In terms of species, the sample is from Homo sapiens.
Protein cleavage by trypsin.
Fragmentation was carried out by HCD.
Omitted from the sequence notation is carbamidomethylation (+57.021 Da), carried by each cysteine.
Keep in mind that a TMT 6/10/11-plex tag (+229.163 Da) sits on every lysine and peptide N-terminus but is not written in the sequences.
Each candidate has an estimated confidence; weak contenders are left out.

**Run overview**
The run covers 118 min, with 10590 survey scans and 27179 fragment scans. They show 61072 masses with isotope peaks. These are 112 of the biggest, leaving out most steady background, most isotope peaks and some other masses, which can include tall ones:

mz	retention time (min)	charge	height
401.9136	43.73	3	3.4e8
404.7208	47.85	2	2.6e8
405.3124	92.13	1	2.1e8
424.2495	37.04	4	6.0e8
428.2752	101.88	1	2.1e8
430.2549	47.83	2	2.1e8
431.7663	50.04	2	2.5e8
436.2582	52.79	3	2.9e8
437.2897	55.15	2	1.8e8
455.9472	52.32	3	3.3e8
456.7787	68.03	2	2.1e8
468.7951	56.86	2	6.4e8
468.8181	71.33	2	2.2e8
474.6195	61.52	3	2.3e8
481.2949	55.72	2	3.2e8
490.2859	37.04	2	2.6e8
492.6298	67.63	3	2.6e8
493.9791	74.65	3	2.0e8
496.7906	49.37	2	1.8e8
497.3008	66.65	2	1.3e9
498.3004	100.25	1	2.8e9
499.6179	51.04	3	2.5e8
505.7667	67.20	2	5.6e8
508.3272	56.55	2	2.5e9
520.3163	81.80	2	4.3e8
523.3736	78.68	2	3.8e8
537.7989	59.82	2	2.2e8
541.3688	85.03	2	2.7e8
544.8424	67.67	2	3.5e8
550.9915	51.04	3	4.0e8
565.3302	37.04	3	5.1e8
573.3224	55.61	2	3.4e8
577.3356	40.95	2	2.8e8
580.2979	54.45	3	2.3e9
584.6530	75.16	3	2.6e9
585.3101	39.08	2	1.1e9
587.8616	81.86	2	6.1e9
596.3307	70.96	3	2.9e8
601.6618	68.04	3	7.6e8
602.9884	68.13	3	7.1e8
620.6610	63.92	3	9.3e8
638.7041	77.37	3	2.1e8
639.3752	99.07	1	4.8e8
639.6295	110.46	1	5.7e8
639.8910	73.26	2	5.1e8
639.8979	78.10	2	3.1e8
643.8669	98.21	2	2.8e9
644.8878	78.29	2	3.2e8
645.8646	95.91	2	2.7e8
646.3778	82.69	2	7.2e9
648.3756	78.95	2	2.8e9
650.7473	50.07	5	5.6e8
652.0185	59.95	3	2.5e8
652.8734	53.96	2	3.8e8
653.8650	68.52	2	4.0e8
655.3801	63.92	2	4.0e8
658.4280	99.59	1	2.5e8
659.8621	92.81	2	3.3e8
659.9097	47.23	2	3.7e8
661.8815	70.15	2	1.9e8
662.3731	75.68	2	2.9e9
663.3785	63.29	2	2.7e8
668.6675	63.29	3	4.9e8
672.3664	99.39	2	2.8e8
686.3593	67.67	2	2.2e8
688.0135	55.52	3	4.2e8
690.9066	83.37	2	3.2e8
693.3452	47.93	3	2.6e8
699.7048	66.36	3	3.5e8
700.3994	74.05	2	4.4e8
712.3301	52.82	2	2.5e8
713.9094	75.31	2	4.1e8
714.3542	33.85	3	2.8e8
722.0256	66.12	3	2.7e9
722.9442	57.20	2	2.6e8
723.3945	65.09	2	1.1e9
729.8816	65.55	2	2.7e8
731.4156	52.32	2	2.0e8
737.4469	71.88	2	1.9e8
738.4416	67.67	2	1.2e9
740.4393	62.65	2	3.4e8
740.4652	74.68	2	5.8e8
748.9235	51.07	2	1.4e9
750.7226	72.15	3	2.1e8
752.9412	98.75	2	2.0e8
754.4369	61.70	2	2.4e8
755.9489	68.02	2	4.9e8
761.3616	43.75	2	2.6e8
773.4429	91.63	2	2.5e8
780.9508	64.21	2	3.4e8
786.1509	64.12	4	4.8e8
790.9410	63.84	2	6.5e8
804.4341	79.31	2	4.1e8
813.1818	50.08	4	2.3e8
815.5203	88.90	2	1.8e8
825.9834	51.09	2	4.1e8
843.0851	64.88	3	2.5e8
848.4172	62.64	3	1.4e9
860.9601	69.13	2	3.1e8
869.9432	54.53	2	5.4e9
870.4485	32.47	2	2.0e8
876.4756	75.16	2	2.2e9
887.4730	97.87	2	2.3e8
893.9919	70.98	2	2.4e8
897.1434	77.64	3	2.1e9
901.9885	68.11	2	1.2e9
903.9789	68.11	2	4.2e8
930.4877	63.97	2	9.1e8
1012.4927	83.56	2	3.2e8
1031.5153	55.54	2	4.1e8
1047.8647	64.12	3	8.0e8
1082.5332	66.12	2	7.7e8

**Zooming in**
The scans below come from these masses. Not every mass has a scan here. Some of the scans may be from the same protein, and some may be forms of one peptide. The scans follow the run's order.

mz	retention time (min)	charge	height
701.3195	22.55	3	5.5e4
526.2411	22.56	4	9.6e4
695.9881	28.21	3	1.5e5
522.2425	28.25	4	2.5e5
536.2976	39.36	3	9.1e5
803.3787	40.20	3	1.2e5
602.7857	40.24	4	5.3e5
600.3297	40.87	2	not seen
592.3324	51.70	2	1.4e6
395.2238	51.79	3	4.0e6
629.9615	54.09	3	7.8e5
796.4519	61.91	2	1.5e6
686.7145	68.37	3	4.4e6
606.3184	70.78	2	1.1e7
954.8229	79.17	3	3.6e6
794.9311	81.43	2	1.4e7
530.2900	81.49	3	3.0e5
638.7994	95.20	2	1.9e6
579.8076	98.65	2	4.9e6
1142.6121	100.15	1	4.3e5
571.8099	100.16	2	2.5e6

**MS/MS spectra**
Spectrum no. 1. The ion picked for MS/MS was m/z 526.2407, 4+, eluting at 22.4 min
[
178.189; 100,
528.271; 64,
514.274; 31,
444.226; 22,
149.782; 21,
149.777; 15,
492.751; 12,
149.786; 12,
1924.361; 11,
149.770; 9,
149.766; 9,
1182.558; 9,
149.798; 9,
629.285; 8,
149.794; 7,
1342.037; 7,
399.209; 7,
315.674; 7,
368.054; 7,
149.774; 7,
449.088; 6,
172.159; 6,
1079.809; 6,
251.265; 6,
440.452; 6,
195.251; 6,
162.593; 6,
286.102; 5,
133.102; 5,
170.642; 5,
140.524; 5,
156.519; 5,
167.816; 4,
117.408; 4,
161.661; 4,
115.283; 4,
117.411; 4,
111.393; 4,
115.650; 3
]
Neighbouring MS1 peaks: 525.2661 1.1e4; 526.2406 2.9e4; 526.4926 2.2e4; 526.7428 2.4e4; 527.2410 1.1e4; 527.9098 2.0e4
Interpretation: ERDEAGPAPPCM[Oxidation]M[Oxidation]HSR (prob. 0.90)
Fragment ions:
315.674,b3^2
399.209,y3
444.226,b6^2
492.751,b7^2
528.271,b8^2
629.285,y5-CH4SO

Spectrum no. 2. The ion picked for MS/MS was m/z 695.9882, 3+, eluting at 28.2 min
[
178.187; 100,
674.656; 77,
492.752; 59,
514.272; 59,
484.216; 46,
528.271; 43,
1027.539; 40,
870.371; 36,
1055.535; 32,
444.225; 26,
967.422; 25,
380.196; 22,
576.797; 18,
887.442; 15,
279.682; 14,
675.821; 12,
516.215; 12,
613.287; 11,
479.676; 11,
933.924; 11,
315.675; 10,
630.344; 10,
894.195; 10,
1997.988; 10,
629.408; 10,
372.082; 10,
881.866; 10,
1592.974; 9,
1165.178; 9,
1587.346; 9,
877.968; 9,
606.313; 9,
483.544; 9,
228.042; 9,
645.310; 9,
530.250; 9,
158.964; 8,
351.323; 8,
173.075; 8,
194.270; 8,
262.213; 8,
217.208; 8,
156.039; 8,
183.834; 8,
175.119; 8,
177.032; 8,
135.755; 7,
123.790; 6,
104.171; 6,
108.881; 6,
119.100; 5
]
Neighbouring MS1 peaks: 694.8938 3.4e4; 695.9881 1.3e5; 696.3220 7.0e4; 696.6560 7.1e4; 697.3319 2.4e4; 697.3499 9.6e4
Against scan 1, this peptide measures about 15.99 Da lighter. Recurring here: that scan's b3^2, b6^2, b7^2 and b8^2.
Interpretation: ERDEAGPAPPCM[Oxidation]MHSR (prob. 0.85) / ERDEAGPAPPCMM[Oxidation]HSR (prob. 0.10)
Same sequence; the site is what is uncertain.
Fragment ions (top candidate):
175.119,y1
315.675,b3^2
380.196,b4^2
444.225,b6^2
484.216,y8-CH4SO^2
492.752,b7^2
516.215,y8^2
528.271,b8^2
530.250,y4
576.797,b9^2
613.287,y5-CH4SO
630.344,b3
674.656,parent-CH4SO^3
870.371,y7-CH4SO
887.442,b6
967.422,y8-CH4SO
1027.539,a8
1055.535,b8

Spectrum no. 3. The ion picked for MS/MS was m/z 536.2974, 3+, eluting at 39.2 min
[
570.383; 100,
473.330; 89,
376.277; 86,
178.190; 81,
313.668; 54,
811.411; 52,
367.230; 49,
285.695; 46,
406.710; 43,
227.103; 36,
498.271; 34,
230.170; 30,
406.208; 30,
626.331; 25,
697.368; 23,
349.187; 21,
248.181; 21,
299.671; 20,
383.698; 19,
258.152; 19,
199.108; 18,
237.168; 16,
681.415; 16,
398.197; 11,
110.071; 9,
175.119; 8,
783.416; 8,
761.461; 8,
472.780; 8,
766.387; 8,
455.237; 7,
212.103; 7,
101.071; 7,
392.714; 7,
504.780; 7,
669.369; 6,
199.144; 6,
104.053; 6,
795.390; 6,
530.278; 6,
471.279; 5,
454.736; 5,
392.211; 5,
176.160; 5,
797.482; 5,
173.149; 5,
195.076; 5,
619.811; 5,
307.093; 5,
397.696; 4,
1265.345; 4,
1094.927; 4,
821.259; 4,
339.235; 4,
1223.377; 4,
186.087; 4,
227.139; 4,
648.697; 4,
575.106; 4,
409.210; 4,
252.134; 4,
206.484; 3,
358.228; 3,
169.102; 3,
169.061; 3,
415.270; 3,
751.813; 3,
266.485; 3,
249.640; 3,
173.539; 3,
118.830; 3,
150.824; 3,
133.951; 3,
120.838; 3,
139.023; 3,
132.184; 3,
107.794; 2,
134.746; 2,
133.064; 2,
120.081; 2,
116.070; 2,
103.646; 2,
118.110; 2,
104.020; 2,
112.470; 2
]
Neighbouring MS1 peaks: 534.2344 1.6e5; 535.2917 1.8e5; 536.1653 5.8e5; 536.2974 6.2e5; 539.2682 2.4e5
Interpretation: HMQANPEPPK (prob. 0.99)
Fragment ions:
101.071,imm Q
104.053,imm M
110.071,imm H
186.087,int AN
199.108,int PE-CO
212.103,int NP
227.103,int PE
230.170,whole tag
237.168,y2^2
249.640,b2^2
285.695,y3^2
313.668,b3^2
339.235,a1
349.187,b4^2
367.230,b1
376.277,y1
397.696,b5-NH3^2
406.208,b5^2
454.736,b6^2
473.330,y2
498.271,b2
570.383,y3
626.331,b3
669.369,a4
681.415,y4-H2O
697.368,b4
783.416,a5
811.411,b5

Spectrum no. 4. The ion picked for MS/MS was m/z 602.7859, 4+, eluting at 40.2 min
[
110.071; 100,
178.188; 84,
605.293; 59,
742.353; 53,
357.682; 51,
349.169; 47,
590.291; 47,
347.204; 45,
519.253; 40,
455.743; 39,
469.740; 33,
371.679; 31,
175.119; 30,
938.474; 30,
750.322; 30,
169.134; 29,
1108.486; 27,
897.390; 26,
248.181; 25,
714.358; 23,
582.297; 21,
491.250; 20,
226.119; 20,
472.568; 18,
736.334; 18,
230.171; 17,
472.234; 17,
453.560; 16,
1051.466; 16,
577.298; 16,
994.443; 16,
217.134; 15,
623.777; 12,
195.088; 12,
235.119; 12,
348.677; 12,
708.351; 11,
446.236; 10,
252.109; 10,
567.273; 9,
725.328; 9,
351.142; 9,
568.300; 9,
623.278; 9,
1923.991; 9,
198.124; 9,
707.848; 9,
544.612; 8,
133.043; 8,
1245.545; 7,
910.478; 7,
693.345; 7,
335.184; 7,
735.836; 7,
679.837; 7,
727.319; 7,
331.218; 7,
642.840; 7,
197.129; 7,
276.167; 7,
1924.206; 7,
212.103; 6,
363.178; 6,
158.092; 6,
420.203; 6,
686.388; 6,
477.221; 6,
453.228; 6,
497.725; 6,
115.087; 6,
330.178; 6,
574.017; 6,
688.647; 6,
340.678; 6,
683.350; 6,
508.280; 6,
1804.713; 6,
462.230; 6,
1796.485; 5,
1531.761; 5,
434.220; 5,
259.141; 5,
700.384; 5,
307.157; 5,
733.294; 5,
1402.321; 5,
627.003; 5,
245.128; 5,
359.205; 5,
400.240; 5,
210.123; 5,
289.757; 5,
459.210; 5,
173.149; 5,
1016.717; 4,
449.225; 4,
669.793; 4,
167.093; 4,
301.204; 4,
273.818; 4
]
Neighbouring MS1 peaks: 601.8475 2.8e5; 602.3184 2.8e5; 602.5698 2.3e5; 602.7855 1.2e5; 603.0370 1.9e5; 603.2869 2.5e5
Interpretation: TCNHPVPQHGGPFCAGDATR (prob. 0.99)
Fragment ions:
110.071,imm H
133.043,imm C(cam)
158.092,y1-NH3
167.093,int HG-CO
169.134,int PV-CO
175.119,y1
195.088,int HG
197.129,int PV
198.124,int PQ-CO
212.103,int GGP
217.134,int PF-CO
226.119,int PQ
230.171,whole tag
235.119,int HP
245.128,int PF
252.109,int NH
259.141,y2-NH3
276.167,y2
330.178,y3-NH3
331.218,b1
347.204,y3
363.178,int PQH
371.679,b4^2
420.203,b5^2
434.220,b9^3
453.228,b10^3
462.230,y4
469.740,b6^2
472.234,b11^3
472.568,b11^3 M+1
477.221,int PQHGG
491.250,b2
497.725,y9^2
519.253,y5
577.298,a3
582.297,b8^2
590.291,y6
605.293,b3
623.278,y12^2
623.777,y12^2 M+1
707.848,b11^2
708.351,b11^2 M+1
714.358,a4
725.328,b4-NH3
727.319,y14-NH3^2
733.294,y7-NH3
735.836,y14^2
742.353,b4
750.322,y7
897.390,y8
910.478,a6
938.474,b6
994.443,y9
1051.466,y10
1108.486,y11
1245.545,y12

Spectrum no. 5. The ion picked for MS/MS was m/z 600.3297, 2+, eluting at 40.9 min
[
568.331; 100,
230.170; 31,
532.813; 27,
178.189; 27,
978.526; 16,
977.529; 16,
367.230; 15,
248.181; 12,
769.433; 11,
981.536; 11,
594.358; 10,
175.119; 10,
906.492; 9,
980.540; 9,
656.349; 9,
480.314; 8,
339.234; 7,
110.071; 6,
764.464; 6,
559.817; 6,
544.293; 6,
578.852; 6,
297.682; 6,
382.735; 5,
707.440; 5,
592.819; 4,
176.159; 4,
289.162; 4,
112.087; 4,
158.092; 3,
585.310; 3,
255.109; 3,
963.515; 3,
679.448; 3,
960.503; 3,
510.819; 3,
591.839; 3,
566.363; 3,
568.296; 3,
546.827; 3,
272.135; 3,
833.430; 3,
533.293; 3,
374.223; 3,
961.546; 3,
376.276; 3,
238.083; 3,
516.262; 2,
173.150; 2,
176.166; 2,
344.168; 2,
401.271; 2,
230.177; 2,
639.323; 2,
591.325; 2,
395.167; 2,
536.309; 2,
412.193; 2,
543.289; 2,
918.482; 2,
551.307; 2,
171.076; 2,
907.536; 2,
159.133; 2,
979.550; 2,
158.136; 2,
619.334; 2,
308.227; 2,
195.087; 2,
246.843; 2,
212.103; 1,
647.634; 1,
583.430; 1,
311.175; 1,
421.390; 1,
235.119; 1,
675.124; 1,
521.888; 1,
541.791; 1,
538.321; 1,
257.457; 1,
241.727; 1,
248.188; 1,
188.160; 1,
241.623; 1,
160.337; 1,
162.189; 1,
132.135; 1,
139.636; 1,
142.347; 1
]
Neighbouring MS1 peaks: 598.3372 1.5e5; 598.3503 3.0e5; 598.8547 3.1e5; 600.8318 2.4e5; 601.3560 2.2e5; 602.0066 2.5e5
Interpretation: HLNLGM[Oxidation]NR (prob. 0.99)
Fragment ions:
110.071,imm H
112.087,imm R-NH3
158.092,y1-NH3
175.119,y1
230.170,whole tag
272.135,y2-NH3
289.162,y2
339.234,a1
367.230,b1
374.223,b5-NH3^2
382.735,b5^2
480.314,b2
566.363,a3
568.331,parent-CH4SO^2
591.325,parent-H2O^2
594.358,b3
656.349,y6-CH4SO
679.448,a4
707.440,b4
764.464,b5
769.433,y7-CH4SO
833.430,y7
961.546,b7-CH4SO

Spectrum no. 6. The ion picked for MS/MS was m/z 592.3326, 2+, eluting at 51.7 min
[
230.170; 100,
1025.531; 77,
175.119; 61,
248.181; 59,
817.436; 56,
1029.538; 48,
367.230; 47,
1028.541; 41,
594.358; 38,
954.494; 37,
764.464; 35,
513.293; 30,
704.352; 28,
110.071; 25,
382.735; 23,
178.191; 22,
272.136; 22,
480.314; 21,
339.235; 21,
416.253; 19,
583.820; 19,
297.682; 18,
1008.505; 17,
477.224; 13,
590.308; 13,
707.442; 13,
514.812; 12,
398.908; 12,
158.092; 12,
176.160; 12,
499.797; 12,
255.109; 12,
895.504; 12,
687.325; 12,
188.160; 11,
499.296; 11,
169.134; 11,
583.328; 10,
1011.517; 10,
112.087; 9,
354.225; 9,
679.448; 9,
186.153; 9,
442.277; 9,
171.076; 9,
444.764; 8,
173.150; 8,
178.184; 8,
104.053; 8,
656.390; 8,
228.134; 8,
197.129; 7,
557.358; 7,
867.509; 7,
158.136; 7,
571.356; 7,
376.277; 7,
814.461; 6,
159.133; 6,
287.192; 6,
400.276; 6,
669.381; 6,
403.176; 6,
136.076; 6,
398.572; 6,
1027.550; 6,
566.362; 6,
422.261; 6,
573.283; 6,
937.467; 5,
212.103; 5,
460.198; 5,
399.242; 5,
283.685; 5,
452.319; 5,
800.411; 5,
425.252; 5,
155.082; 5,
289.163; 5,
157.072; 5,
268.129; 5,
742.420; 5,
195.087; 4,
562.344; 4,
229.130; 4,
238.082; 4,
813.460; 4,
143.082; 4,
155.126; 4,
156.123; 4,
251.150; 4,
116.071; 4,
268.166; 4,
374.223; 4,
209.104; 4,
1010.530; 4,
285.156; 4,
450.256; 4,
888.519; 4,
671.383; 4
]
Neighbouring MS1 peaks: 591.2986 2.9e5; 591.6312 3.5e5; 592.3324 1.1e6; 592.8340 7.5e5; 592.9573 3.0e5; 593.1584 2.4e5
Against scan 5, this peptide measures about 15.99 Da lighter. Recurring here: scan 5's b1, b2, b3, b4, b5, b5^2, y1 and y2. Shifted by that mass: scan 5's y7 to 817.436.
Interpretation: HLNLGMNR (prob. 0.99)
Fragment ions:
104.053,imm M
110.071,imm H
112.087,imm R-NH3
158.092,y1-NH3
175.119,y1
230.170,whole tag
272.136,y2-NH3
285.156,int NLG
289.163,y2
339.235,a1
354.225,b4^2
367.230,b1
374.223,b5-NH3^2
382.735,b5^2
403.176,y3-NH3
452.319,a2
460.198,y4-NH3
477.224,y4
480.314,b2
566.362,a3
573.283,y5-NH3
583.328,parent-H2O^2
583.820,parent-NH3^2
590.308,y5
594.358,b3
679.448,a4
687.325,y6-NH3
704.352,y6
707.442,b4
764.464,b5
800.411,y7-NH3
817.436,y7
867.509,a6
895.504,b6

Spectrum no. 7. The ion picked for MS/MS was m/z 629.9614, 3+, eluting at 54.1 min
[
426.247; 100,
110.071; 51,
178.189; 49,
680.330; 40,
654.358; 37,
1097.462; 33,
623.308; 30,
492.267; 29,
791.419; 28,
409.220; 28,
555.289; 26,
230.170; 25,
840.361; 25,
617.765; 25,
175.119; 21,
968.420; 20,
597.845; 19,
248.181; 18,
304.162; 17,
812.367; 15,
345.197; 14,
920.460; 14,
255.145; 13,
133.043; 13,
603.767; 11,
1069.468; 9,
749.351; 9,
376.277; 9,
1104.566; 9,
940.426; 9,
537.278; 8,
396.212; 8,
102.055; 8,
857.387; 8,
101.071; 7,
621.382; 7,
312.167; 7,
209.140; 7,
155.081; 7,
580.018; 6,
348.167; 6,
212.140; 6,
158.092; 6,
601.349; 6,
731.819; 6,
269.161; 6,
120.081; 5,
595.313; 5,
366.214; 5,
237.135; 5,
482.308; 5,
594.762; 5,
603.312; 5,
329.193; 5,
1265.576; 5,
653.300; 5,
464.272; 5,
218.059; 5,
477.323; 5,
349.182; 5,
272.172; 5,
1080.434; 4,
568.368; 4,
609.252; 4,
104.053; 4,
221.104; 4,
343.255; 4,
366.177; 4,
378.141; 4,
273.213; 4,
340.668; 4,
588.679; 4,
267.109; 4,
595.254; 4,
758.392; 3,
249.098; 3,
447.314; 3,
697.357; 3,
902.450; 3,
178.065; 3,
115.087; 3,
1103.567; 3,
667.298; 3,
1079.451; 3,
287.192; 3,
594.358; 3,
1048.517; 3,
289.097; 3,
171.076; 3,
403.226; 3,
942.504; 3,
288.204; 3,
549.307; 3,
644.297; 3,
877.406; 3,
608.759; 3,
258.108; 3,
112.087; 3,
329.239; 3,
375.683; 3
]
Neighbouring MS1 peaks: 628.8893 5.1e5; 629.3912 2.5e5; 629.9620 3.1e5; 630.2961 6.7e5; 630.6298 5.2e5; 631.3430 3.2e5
Interpretation: DFMGCQEHVEPGPR (prob. 0.99)
Fragment ions:
101.071,imm Q
102.055,imm E
104.053,imm M
110.071,imm H
112.087,imm R-NH3
120.081,imm F
133.043,imm C(cam)
155.081,int PG
158.092,y1-NH3
175.119,y1
209.140,int HV-CO
218.059,int GC
230.170,whole tag
237.135,int HV
249.098,int EH-H2O
255.145,y2-NH3
258.108,int QE
267.109,int EH
272.172,y2
289.097,int CQ
312.167,y3-NH3
329.193,y3
345.197,b1
348.167,int EHV-H2O
366.177,int EHV
396.212,y7^2
409.220,y4-NH3
426.247,y4
464.272,a2
492.267,b2
537.278,y5-H2O
555.289,y5
595.313,a3
608.759,b8-H2O^2
609.252,b8-NH3^2
617.765,b8^2
623.308,b3
654.358,y6
667.298,b9^2
680.330,b4
731.819,b10^2
791.419,y7
812.367,a5
840.361,b5
857.387,b13^2
902.450,y8-H2O
920.460,y8
940.426,a6
968.420,b6
1048.517,y9
1069.468,a7
1079.451,b7-H2O
1080.434,b7-NH3
1097.462,b7
1265.576,y11

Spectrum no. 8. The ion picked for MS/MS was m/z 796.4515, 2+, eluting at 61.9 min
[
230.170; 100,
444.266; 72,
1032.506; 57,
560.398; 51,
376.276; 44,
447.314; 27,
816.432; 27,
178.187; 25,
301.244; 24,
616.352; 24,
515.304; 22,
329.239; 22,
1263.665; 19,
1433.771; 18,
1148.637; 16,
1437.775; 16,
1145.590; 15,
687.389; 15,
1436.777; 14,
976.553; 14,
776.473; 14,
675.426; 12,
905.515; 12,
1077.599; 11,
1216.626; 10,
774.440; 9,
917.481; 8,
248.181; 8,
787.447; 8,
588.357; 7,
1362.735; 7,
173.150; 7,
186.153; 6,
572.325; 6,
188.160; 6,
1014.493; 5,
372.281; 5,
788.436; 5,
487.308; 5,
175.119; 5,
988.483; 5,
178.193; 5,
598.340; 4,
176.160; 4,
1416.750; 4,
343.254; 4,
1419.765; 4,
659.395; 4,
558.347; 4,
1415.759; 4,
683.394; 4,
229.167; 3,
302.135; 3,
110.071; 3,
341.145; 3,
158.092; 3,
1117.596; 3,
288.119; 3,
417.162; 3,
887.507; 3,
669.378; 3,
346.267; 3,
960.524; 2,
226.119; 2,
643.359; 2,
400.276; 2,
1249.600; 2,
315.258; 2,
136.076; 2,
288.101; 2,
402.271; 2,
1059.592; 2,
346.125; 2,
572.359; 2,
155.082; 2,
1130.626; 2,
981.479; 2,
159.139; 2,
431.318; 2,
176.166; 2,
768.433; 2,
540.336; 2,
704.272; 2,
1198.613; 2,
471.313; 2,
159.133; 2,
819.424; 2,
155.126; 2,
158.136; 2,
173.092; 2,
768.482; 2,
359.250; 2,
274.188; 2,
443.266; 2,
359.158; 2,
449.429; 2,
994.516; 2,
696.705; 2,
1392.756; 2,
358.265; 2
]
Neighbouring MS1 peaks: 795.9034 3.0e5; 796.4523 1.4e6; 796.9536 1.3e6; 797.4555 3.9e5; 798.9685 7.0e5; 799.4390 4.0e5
Interpretation: VDATAETDLAK (prob. 0.99)
Fragment ions:
155.082,int AT-H2O
173.092,int AT
230.170,whole tag
288.119,int DAT
301.244,a1
302.135,int TAE
329.239,b1
346.125,int ETD
358.265,y1-H2O
359.158,int DATA
359.250,y1-NH3
376.276,y1
417.162,int AETD
444.266,b2
447.314,y2
487.308,a3
515.304,b3
560.398,y3
588.357,a4
598.340,b4-H2O
616.352,b4
659.395,a5
669.378,b5-H2O
675.426,y4
687.389,b5
776.473,y5
787.447,parent-H2O^2
788.436,a6
816.432,b6
887.507,y6-H2O
905.515,y6
917.481,b7
976.553,y7
1014.493,b8-H2O
1032.506,b8
1059.592,y8-H2O
1077.599,y8
1117.596,a9
1130.626,y9-H2O
1145.590,b9
1148.637,y9
1198.613,b10-H2O
1216.626,b10
1263.665,y10

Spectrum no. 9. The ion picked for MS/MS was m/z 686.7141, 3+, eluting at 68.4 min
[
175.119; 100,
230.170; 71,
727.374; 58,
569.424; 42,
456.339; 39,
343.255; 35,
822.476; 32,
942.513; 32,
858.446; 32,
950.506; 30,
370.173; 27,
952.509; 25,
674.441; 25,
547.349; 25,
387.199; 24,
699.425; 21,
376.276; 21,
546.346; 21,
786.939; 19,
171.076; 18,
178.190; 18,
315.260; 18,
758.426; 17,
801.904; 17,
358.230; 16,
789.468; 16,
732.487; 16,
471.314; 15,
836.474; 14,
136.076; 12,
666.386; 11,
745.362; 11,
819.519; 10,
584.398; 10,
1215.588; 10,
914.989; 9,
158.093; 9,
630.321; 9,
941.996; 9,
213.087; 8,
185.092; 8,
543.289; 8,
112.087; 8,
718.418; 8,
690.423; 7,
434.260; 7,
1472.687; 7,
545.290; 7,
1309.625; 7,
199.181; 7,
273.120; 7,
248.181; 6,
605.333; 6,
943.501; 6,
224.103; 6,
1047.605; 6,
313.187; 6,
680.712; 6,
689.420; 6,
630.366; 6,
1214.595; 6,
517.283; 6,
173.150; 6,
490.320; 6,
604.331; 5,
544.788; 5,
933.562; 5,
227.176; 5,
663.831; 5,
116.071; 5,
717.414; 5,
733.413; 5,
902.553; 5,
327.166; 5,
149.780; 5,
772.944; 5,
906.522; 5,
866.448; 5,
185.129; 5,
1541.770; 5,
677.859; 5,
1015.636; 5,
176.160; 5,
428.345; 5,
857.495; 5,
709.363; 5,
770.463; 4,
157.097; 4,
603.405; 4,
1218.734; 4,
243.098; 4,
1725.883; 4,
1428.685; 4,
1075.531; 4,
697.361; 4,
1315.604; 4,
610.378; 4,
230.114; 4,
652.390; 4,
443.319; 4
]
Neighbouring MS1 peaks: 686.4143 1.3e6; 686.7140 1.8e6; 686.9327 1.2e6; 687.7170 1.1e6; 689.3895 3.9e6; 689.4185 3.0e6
Interpretation: LLIYSNNQRPSGVPDR (prob. 0.99)
Fragment ions:
112.087,imm R-NH3
136.076,imm Y
157.097,int GV
158.093,y1-NH3
175.119,y1
185.092,int PS
199.181,int LI-CO
213.087,int PD
227.176,int LI
230.170,whole tag
273.120,y2-NH3
315.260,a1
343.255,b1
370.173,y3-NH3
387.199,y3
428.345,a2
456.339,b2
543.289,y5
569.424,b3
630.321,y6
663.831,y12^2
666.386,b9^2
680.712,parent-H2O^3
709.363,y7-H2O
727.374,y7
732.487,b4
745.362,y13^2
758.426,b11^2
786.939,b12^2
801.904,y14^2
819.519,b5
836.474,b13^2
858.446,y15^2
866.448,y8-NH3
933.562,b6
942.513,b15^2
1047.605,b7
1309.625,y12-NH3
1472.687,y13-NH3

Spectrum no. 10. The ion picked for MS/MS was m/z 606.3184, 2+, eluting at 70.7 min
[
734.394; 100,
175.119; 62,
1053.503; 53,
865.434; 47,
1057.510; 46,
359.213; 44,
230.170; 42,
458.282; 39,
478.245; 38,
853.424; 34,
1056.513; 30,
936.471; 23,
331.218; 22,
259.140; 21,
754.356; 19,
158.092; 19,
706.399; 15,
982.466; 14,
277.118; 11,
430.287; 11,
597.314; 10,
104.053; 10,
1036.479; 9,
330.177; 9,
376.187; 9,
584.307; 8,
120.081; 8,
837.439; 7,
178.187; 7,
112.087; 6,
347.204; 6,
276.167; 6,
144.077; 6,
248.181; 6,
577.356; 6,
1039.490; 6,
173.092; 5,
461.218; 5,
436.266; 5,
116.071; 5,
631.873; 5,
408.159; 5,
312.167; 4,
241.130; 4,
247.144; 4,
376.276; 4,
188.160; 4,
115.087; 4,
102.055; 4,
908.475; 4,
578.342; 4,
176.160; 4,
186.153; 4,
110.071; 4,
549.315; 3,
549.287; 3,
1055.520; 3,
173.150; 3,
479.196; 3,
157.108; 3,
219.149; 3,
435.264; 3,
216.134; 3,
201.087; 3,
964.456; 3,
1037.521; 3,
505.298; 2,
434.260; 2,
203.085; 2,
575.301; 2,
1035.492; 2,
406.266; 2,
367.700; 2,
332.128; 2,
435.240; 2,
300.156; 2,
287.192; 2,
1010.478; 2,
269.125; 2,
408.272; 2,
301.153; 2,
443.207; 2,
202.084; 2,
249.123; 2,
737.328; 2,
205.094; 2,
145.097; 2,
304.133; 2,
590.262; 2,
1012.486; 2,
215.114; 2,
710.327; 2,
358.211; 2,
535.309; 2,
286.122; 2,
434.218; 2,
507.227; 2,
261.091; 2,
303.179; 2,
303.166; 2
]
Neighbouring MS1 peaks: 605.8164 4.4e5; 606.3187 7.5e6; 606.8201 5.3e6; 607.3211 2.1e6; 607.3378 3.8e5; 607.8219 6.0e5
Interpretation: EVFEMATR (prob. 0.99)
Fragment ions:
102.055,imm E
104.053,imm M
112.087,imm R-NH3
120.081,imm F
145.097,int AT-CO
157.108,y1-H2O
158.092,y1-NH3
173.092,int AT
175.119,y1
203.085,int MA
219.149,int VF-CO
230.170,whole tag
247.144,int VF
249.123,int FE-CO
259.140,y2-NH3
261.091,int EM
276.167,y2
277.118,int FE
286.122,int MAT-H2O
304.133,int MAT
330.177,y3-NH3
331.218,a1
332.128,int EMA
347.204,y3
359.213,b1
376.187,int VFE
408.159,int FEM
430.287,a2
458.282,b2
461.218,y4-NH3
478.245,y4
479.196,int FEMA
507.227,int VFEM
577.356,a3
590.262,y5-NH3
597.314,parent-H2O^2
706.399,a4
734.394,b4
737.328,y6-NH3
754.356,y6
837.439,a5
853.424,y7
865.434,b5
908.475,a6
936.471,b6
1037.521,b7

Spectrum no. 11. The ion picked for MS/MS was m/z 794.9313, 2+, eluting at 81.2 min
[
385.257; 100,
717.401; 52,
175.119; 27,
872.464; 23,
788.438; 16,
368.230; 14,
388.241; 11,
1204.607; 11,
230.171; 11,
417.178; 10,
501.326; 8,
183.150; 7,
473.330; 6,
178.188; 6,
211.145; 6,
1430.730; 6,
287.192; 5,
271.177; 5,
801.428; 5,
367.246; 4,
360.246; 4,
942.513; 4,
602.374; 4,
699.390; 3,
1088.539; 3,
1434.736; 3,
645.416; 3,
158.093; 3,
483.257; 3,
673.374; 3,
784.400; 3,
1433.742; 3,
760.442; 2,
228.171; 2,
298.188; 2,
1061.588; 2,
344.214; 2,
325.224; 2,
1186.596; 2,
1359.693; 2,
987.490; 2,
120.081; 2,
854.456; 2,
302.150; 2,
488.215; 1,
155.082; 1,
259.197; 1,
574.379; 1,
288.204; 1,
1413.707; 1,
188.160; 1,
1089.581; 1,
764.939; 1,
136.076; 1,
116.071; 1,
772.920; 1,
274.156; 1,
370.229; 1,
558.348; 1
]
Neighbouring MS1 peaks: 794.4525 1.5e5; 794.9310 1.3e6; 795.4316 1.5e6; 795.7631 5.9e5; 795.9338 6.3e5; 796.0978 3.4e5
Interpretation: GTITDAPGFDPLR (prob. 0.99)
Fragment ions:
120.081,imm F
155.082,int PG
158.093,y1-NH3
175.119,y1
183.150,int PL-CO
211.145,int PL
230.171,whole tag
259.197,a1
271.177,y2-NH3
287.192,b1
288.204,y2
302.150,int PGF
360.246,a2
367.246,y3-H2O
368.230,y3-NH3
370.229,b2-H2O
385.257,y3
388.241,b2
417.178,int PGFD
473.330,a3
483.257,y4-NH3
501.326,b3
574.379,a4
602.374,b4
699.390,b5-H2O
717.401,b5
760.442,a6
784.400,y7-NH3
788.438,b6
801.428,y7
854.456,y8-H2O
872.464,y8
942.513,b8
987.490,y9
1061.588,a9
1088.539,y10
1089.581,b9
1186.596,b10-H2O
1204.607,b10

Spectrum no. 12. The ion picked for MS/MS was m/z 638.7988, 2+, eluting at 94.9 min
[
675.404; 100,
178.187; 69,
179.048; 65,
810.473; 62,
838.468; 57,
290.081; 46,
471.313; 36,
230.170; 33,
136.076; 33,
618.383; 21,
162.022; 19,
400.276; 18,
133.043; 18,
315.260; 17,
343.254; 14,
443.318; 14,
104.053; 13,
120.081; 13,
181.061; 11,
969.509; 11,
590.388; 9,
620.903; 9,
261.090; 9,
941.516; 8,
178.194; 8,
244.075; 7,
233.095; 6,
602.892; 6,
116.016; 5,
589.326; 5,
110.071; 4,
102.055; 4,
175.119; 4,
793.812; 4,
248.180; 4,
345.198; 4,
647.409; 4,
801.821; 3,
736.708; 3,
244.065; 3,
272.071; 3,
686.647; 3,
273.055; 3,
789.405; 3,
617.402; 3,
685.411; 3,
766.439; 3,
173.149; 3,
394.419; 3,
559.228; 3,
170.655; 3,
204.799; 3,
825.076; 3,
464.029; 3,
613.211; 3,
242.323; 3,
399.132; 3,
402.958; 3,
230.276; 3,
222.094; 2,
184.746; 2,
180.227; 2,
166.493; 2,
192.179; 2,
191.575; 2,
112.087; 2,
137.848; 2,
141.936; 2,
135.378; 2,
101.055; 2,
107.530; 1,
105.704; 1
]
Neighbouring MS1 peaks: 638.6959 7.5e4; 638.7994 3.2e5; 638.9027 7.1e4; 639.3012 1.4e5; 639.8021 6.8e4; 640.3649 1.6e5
Interpretation: IGAFGYMEC (prob. 0.99)
Fragment ions:
102.055,imm E
104.053,imm M
120.081,imm F
133.043,imm C(cam)
136.076,imm Y
179.048,y1
230.170,whole tag
233.095,int ME-CO
261.090,int ME
290.081,y2-H2O
315.260,a1
343.254,b1
400.276,b2
443.318,a3
471.313,b3
590.388,a4
618.383,b4
647.409,a5
675.404,b5
810.473,a6
838.468,b6
941.516,a7
969.509,b7

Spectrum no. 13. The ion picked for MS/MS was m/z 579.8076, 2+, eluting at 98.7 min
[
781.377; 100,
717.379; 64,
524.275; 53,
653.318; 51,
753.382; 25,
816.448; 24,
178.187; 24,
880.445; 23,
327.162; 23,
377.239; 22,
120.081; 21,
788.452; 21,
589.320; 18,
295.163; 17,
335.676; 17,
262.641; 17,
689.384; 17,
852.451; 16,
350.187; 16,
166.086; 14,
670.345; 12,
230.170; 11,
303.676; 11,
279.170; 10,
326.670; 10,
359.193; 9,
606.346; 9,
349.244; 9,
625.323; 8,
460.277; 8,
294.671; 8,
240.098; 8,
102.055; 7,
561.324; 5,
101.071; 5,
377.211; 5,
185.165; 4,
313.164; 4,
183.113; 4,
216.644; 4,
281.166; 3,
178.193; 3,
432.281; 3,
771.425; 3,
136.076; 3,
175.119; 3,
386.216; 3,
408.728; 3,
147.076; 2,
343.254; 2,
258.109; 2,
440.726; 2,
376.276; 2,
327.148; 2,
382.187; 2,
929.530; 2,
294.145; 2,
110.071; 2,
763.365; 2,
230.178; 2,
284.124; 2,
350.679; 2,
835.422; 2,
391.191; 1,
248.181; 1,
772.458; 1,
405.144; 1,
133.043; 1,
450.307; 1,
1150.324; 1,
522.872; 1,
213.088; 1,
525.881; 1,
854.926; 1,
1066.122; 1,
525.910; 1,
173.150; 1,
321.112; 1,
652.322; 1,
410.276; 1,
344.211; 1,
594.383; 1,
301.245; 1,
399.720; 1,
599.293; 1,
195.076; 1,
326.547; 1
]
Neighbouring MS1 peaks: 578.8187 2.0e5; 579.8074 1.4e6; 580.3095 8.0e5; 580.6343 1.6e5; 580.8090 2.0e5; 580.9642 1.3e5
Interpretation: FM[Oxidation]EQVIF (prob. 0.99)
Fragment ions:
101.071,imm Q
102.055,imm E
120.081,imm F
166.086,y1
230.170,whole tag
279.170,y2
349.244,a1
377.239,b1
405.144,int M[Oxidation]EQ
460.277,b2-CH4SO
524.275,b2
589.320,b3-CH4SO
625.323,a3
653.318,b3
717.379,b4-CH4SO
753.382,a4
763.365,b4-H2O
781.377,b4
816.448,b5-CH4SO
852.451,a5
880.445,b5
929.530,b6-CH4SO

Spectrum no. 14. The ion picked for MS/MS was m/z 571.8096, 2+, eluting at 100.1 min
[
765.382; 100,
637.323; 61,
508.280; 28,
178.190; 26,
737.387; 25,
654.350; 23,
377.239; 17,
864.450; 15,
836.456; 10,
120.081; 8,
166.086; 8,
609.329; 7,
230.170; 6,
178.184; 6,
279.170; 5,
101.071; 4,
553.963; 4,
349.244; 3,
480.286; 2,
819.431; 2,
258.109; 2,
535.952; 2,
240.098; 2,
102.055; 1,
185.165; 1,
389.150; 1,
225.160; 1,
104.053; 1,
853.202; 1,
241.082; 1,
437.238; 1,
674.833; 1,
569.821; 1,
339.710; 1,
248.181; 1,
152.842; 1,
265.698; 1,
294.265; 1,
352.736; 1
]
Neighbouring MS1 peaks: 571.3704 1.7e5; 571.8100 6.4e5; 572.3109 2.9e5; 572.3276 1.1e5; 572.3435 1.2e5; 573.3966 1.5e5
Compared with scan 13, this peptide measures about 16.00 Da lighter. The peaks in common include that scan's b1, y1 and y2. Moved by the same mass: that scan's b2 to 508.280, b3 to 637.323, b4 to 765.382, b5 to 864.450.
Interpretation: FMEQVIF (prob. 0.99)
Fragment ions:
101.071,imm Q
102.055,imm E
104.053,imm M
120.081,imm F
166.086,y1
230.170,whole tag
240.098,int EQ-H2O
258.109,int EQ
279.170,y2
349.244,a1
377.239,b1
389.150,int MEQ
480.286,a2
508.280,b2
609.329,a3
637.323,b3
737.387,a4
765.382,b4
836.456,a5
864.450,b5

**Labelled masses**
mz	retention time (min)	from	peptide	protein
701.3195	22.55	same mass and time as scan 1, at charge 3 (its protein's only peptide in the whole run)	ERDEAGPAPPCM[Oxidation]M[Oxidation]HSR	TINAGL1 (rests on one peptide)
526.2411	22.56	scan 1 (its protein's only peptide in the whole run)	ERDEAGPAPPCM[Oxidation]M[Oxidation]HSR	TINAGL1 (rests on one peptide)
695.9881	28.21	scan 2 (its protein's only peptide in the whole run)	ERDEAGPAPPCM[Oxidation]MHSR (site uncertain)	TINAGL1 (rests on one peptide)
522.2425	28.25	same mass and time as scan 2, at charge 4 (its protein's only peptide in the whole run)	ERDEAGPAPPCM[Oxidation]MHSR (site uncertain)	TINAGL1 (rests on one peptide)
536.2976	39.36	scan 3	HMQANPEPPK	RSU1
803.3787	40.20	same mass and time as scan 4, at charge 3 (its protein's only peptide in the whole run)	TCNHPVPQHGGPFCAGDATR	CFP (rests on one peptide)
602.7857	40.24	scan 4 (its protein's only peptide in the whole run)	TCNHPVPQHGGPFCAGDATR	CFP (rests on one peptide)
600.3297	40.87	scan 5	HLNLGM[Oxidation]NR	RSU1
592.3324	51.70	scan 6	HLNLGMNR	RSU1
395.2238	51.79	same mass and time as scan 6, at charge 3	HLNLGMNR	RSU1
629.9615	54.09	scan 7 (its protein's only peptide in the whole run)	DFMGCQEHVEPGPR	MMP15 (rests on one peptide)
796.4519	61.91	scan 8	VDATAETDLAK	PDIA4
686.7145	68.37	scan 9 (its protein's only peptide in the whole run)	LLIYSNNQRPSGVPDR	IGLV1-44 (or a close relative) (rests on one peptide)
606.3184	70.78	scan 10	EVFEMATR	RHOA (or a close relative)
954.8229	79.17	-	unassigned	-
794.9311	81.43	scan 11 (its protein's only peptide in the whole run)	GTITDAPGFDPLR	ANXA11 (rests on one peptide)
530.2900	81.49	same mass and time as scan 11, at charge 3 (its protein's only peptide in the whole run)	GTITDAPGFDPLR	ANXA11 (rests on one peptide)
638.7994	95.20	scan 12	IGAFGYMEC	RHOA
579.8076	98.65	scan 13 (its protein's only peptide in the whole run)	FM[Oxidation]EQVIF	ACTR3 (rests on one peptide)
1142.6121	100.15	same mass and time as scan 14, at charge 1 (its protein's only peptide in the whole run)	FMEQVIF	ACTR3 (rests on one peptide)
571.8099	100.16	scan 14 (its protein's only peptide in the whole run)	FMEQVIF	ACTR3 (rests on one peptide)

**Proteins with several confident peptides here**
- Scans 3, 5 and 6: 2 peptides of Ras suppressor protein 1 (RSU1, Q15404). These scans cover residues 90-97 and 249-258 of its 277 residues.
- Scans 10 and 12: 2 peptides of Transforming protein RhoA (RHOA, P61586). These scans cover residues 151-159 and 169-176 of its 193 residues. 1 of the peptides could also come from a close relative.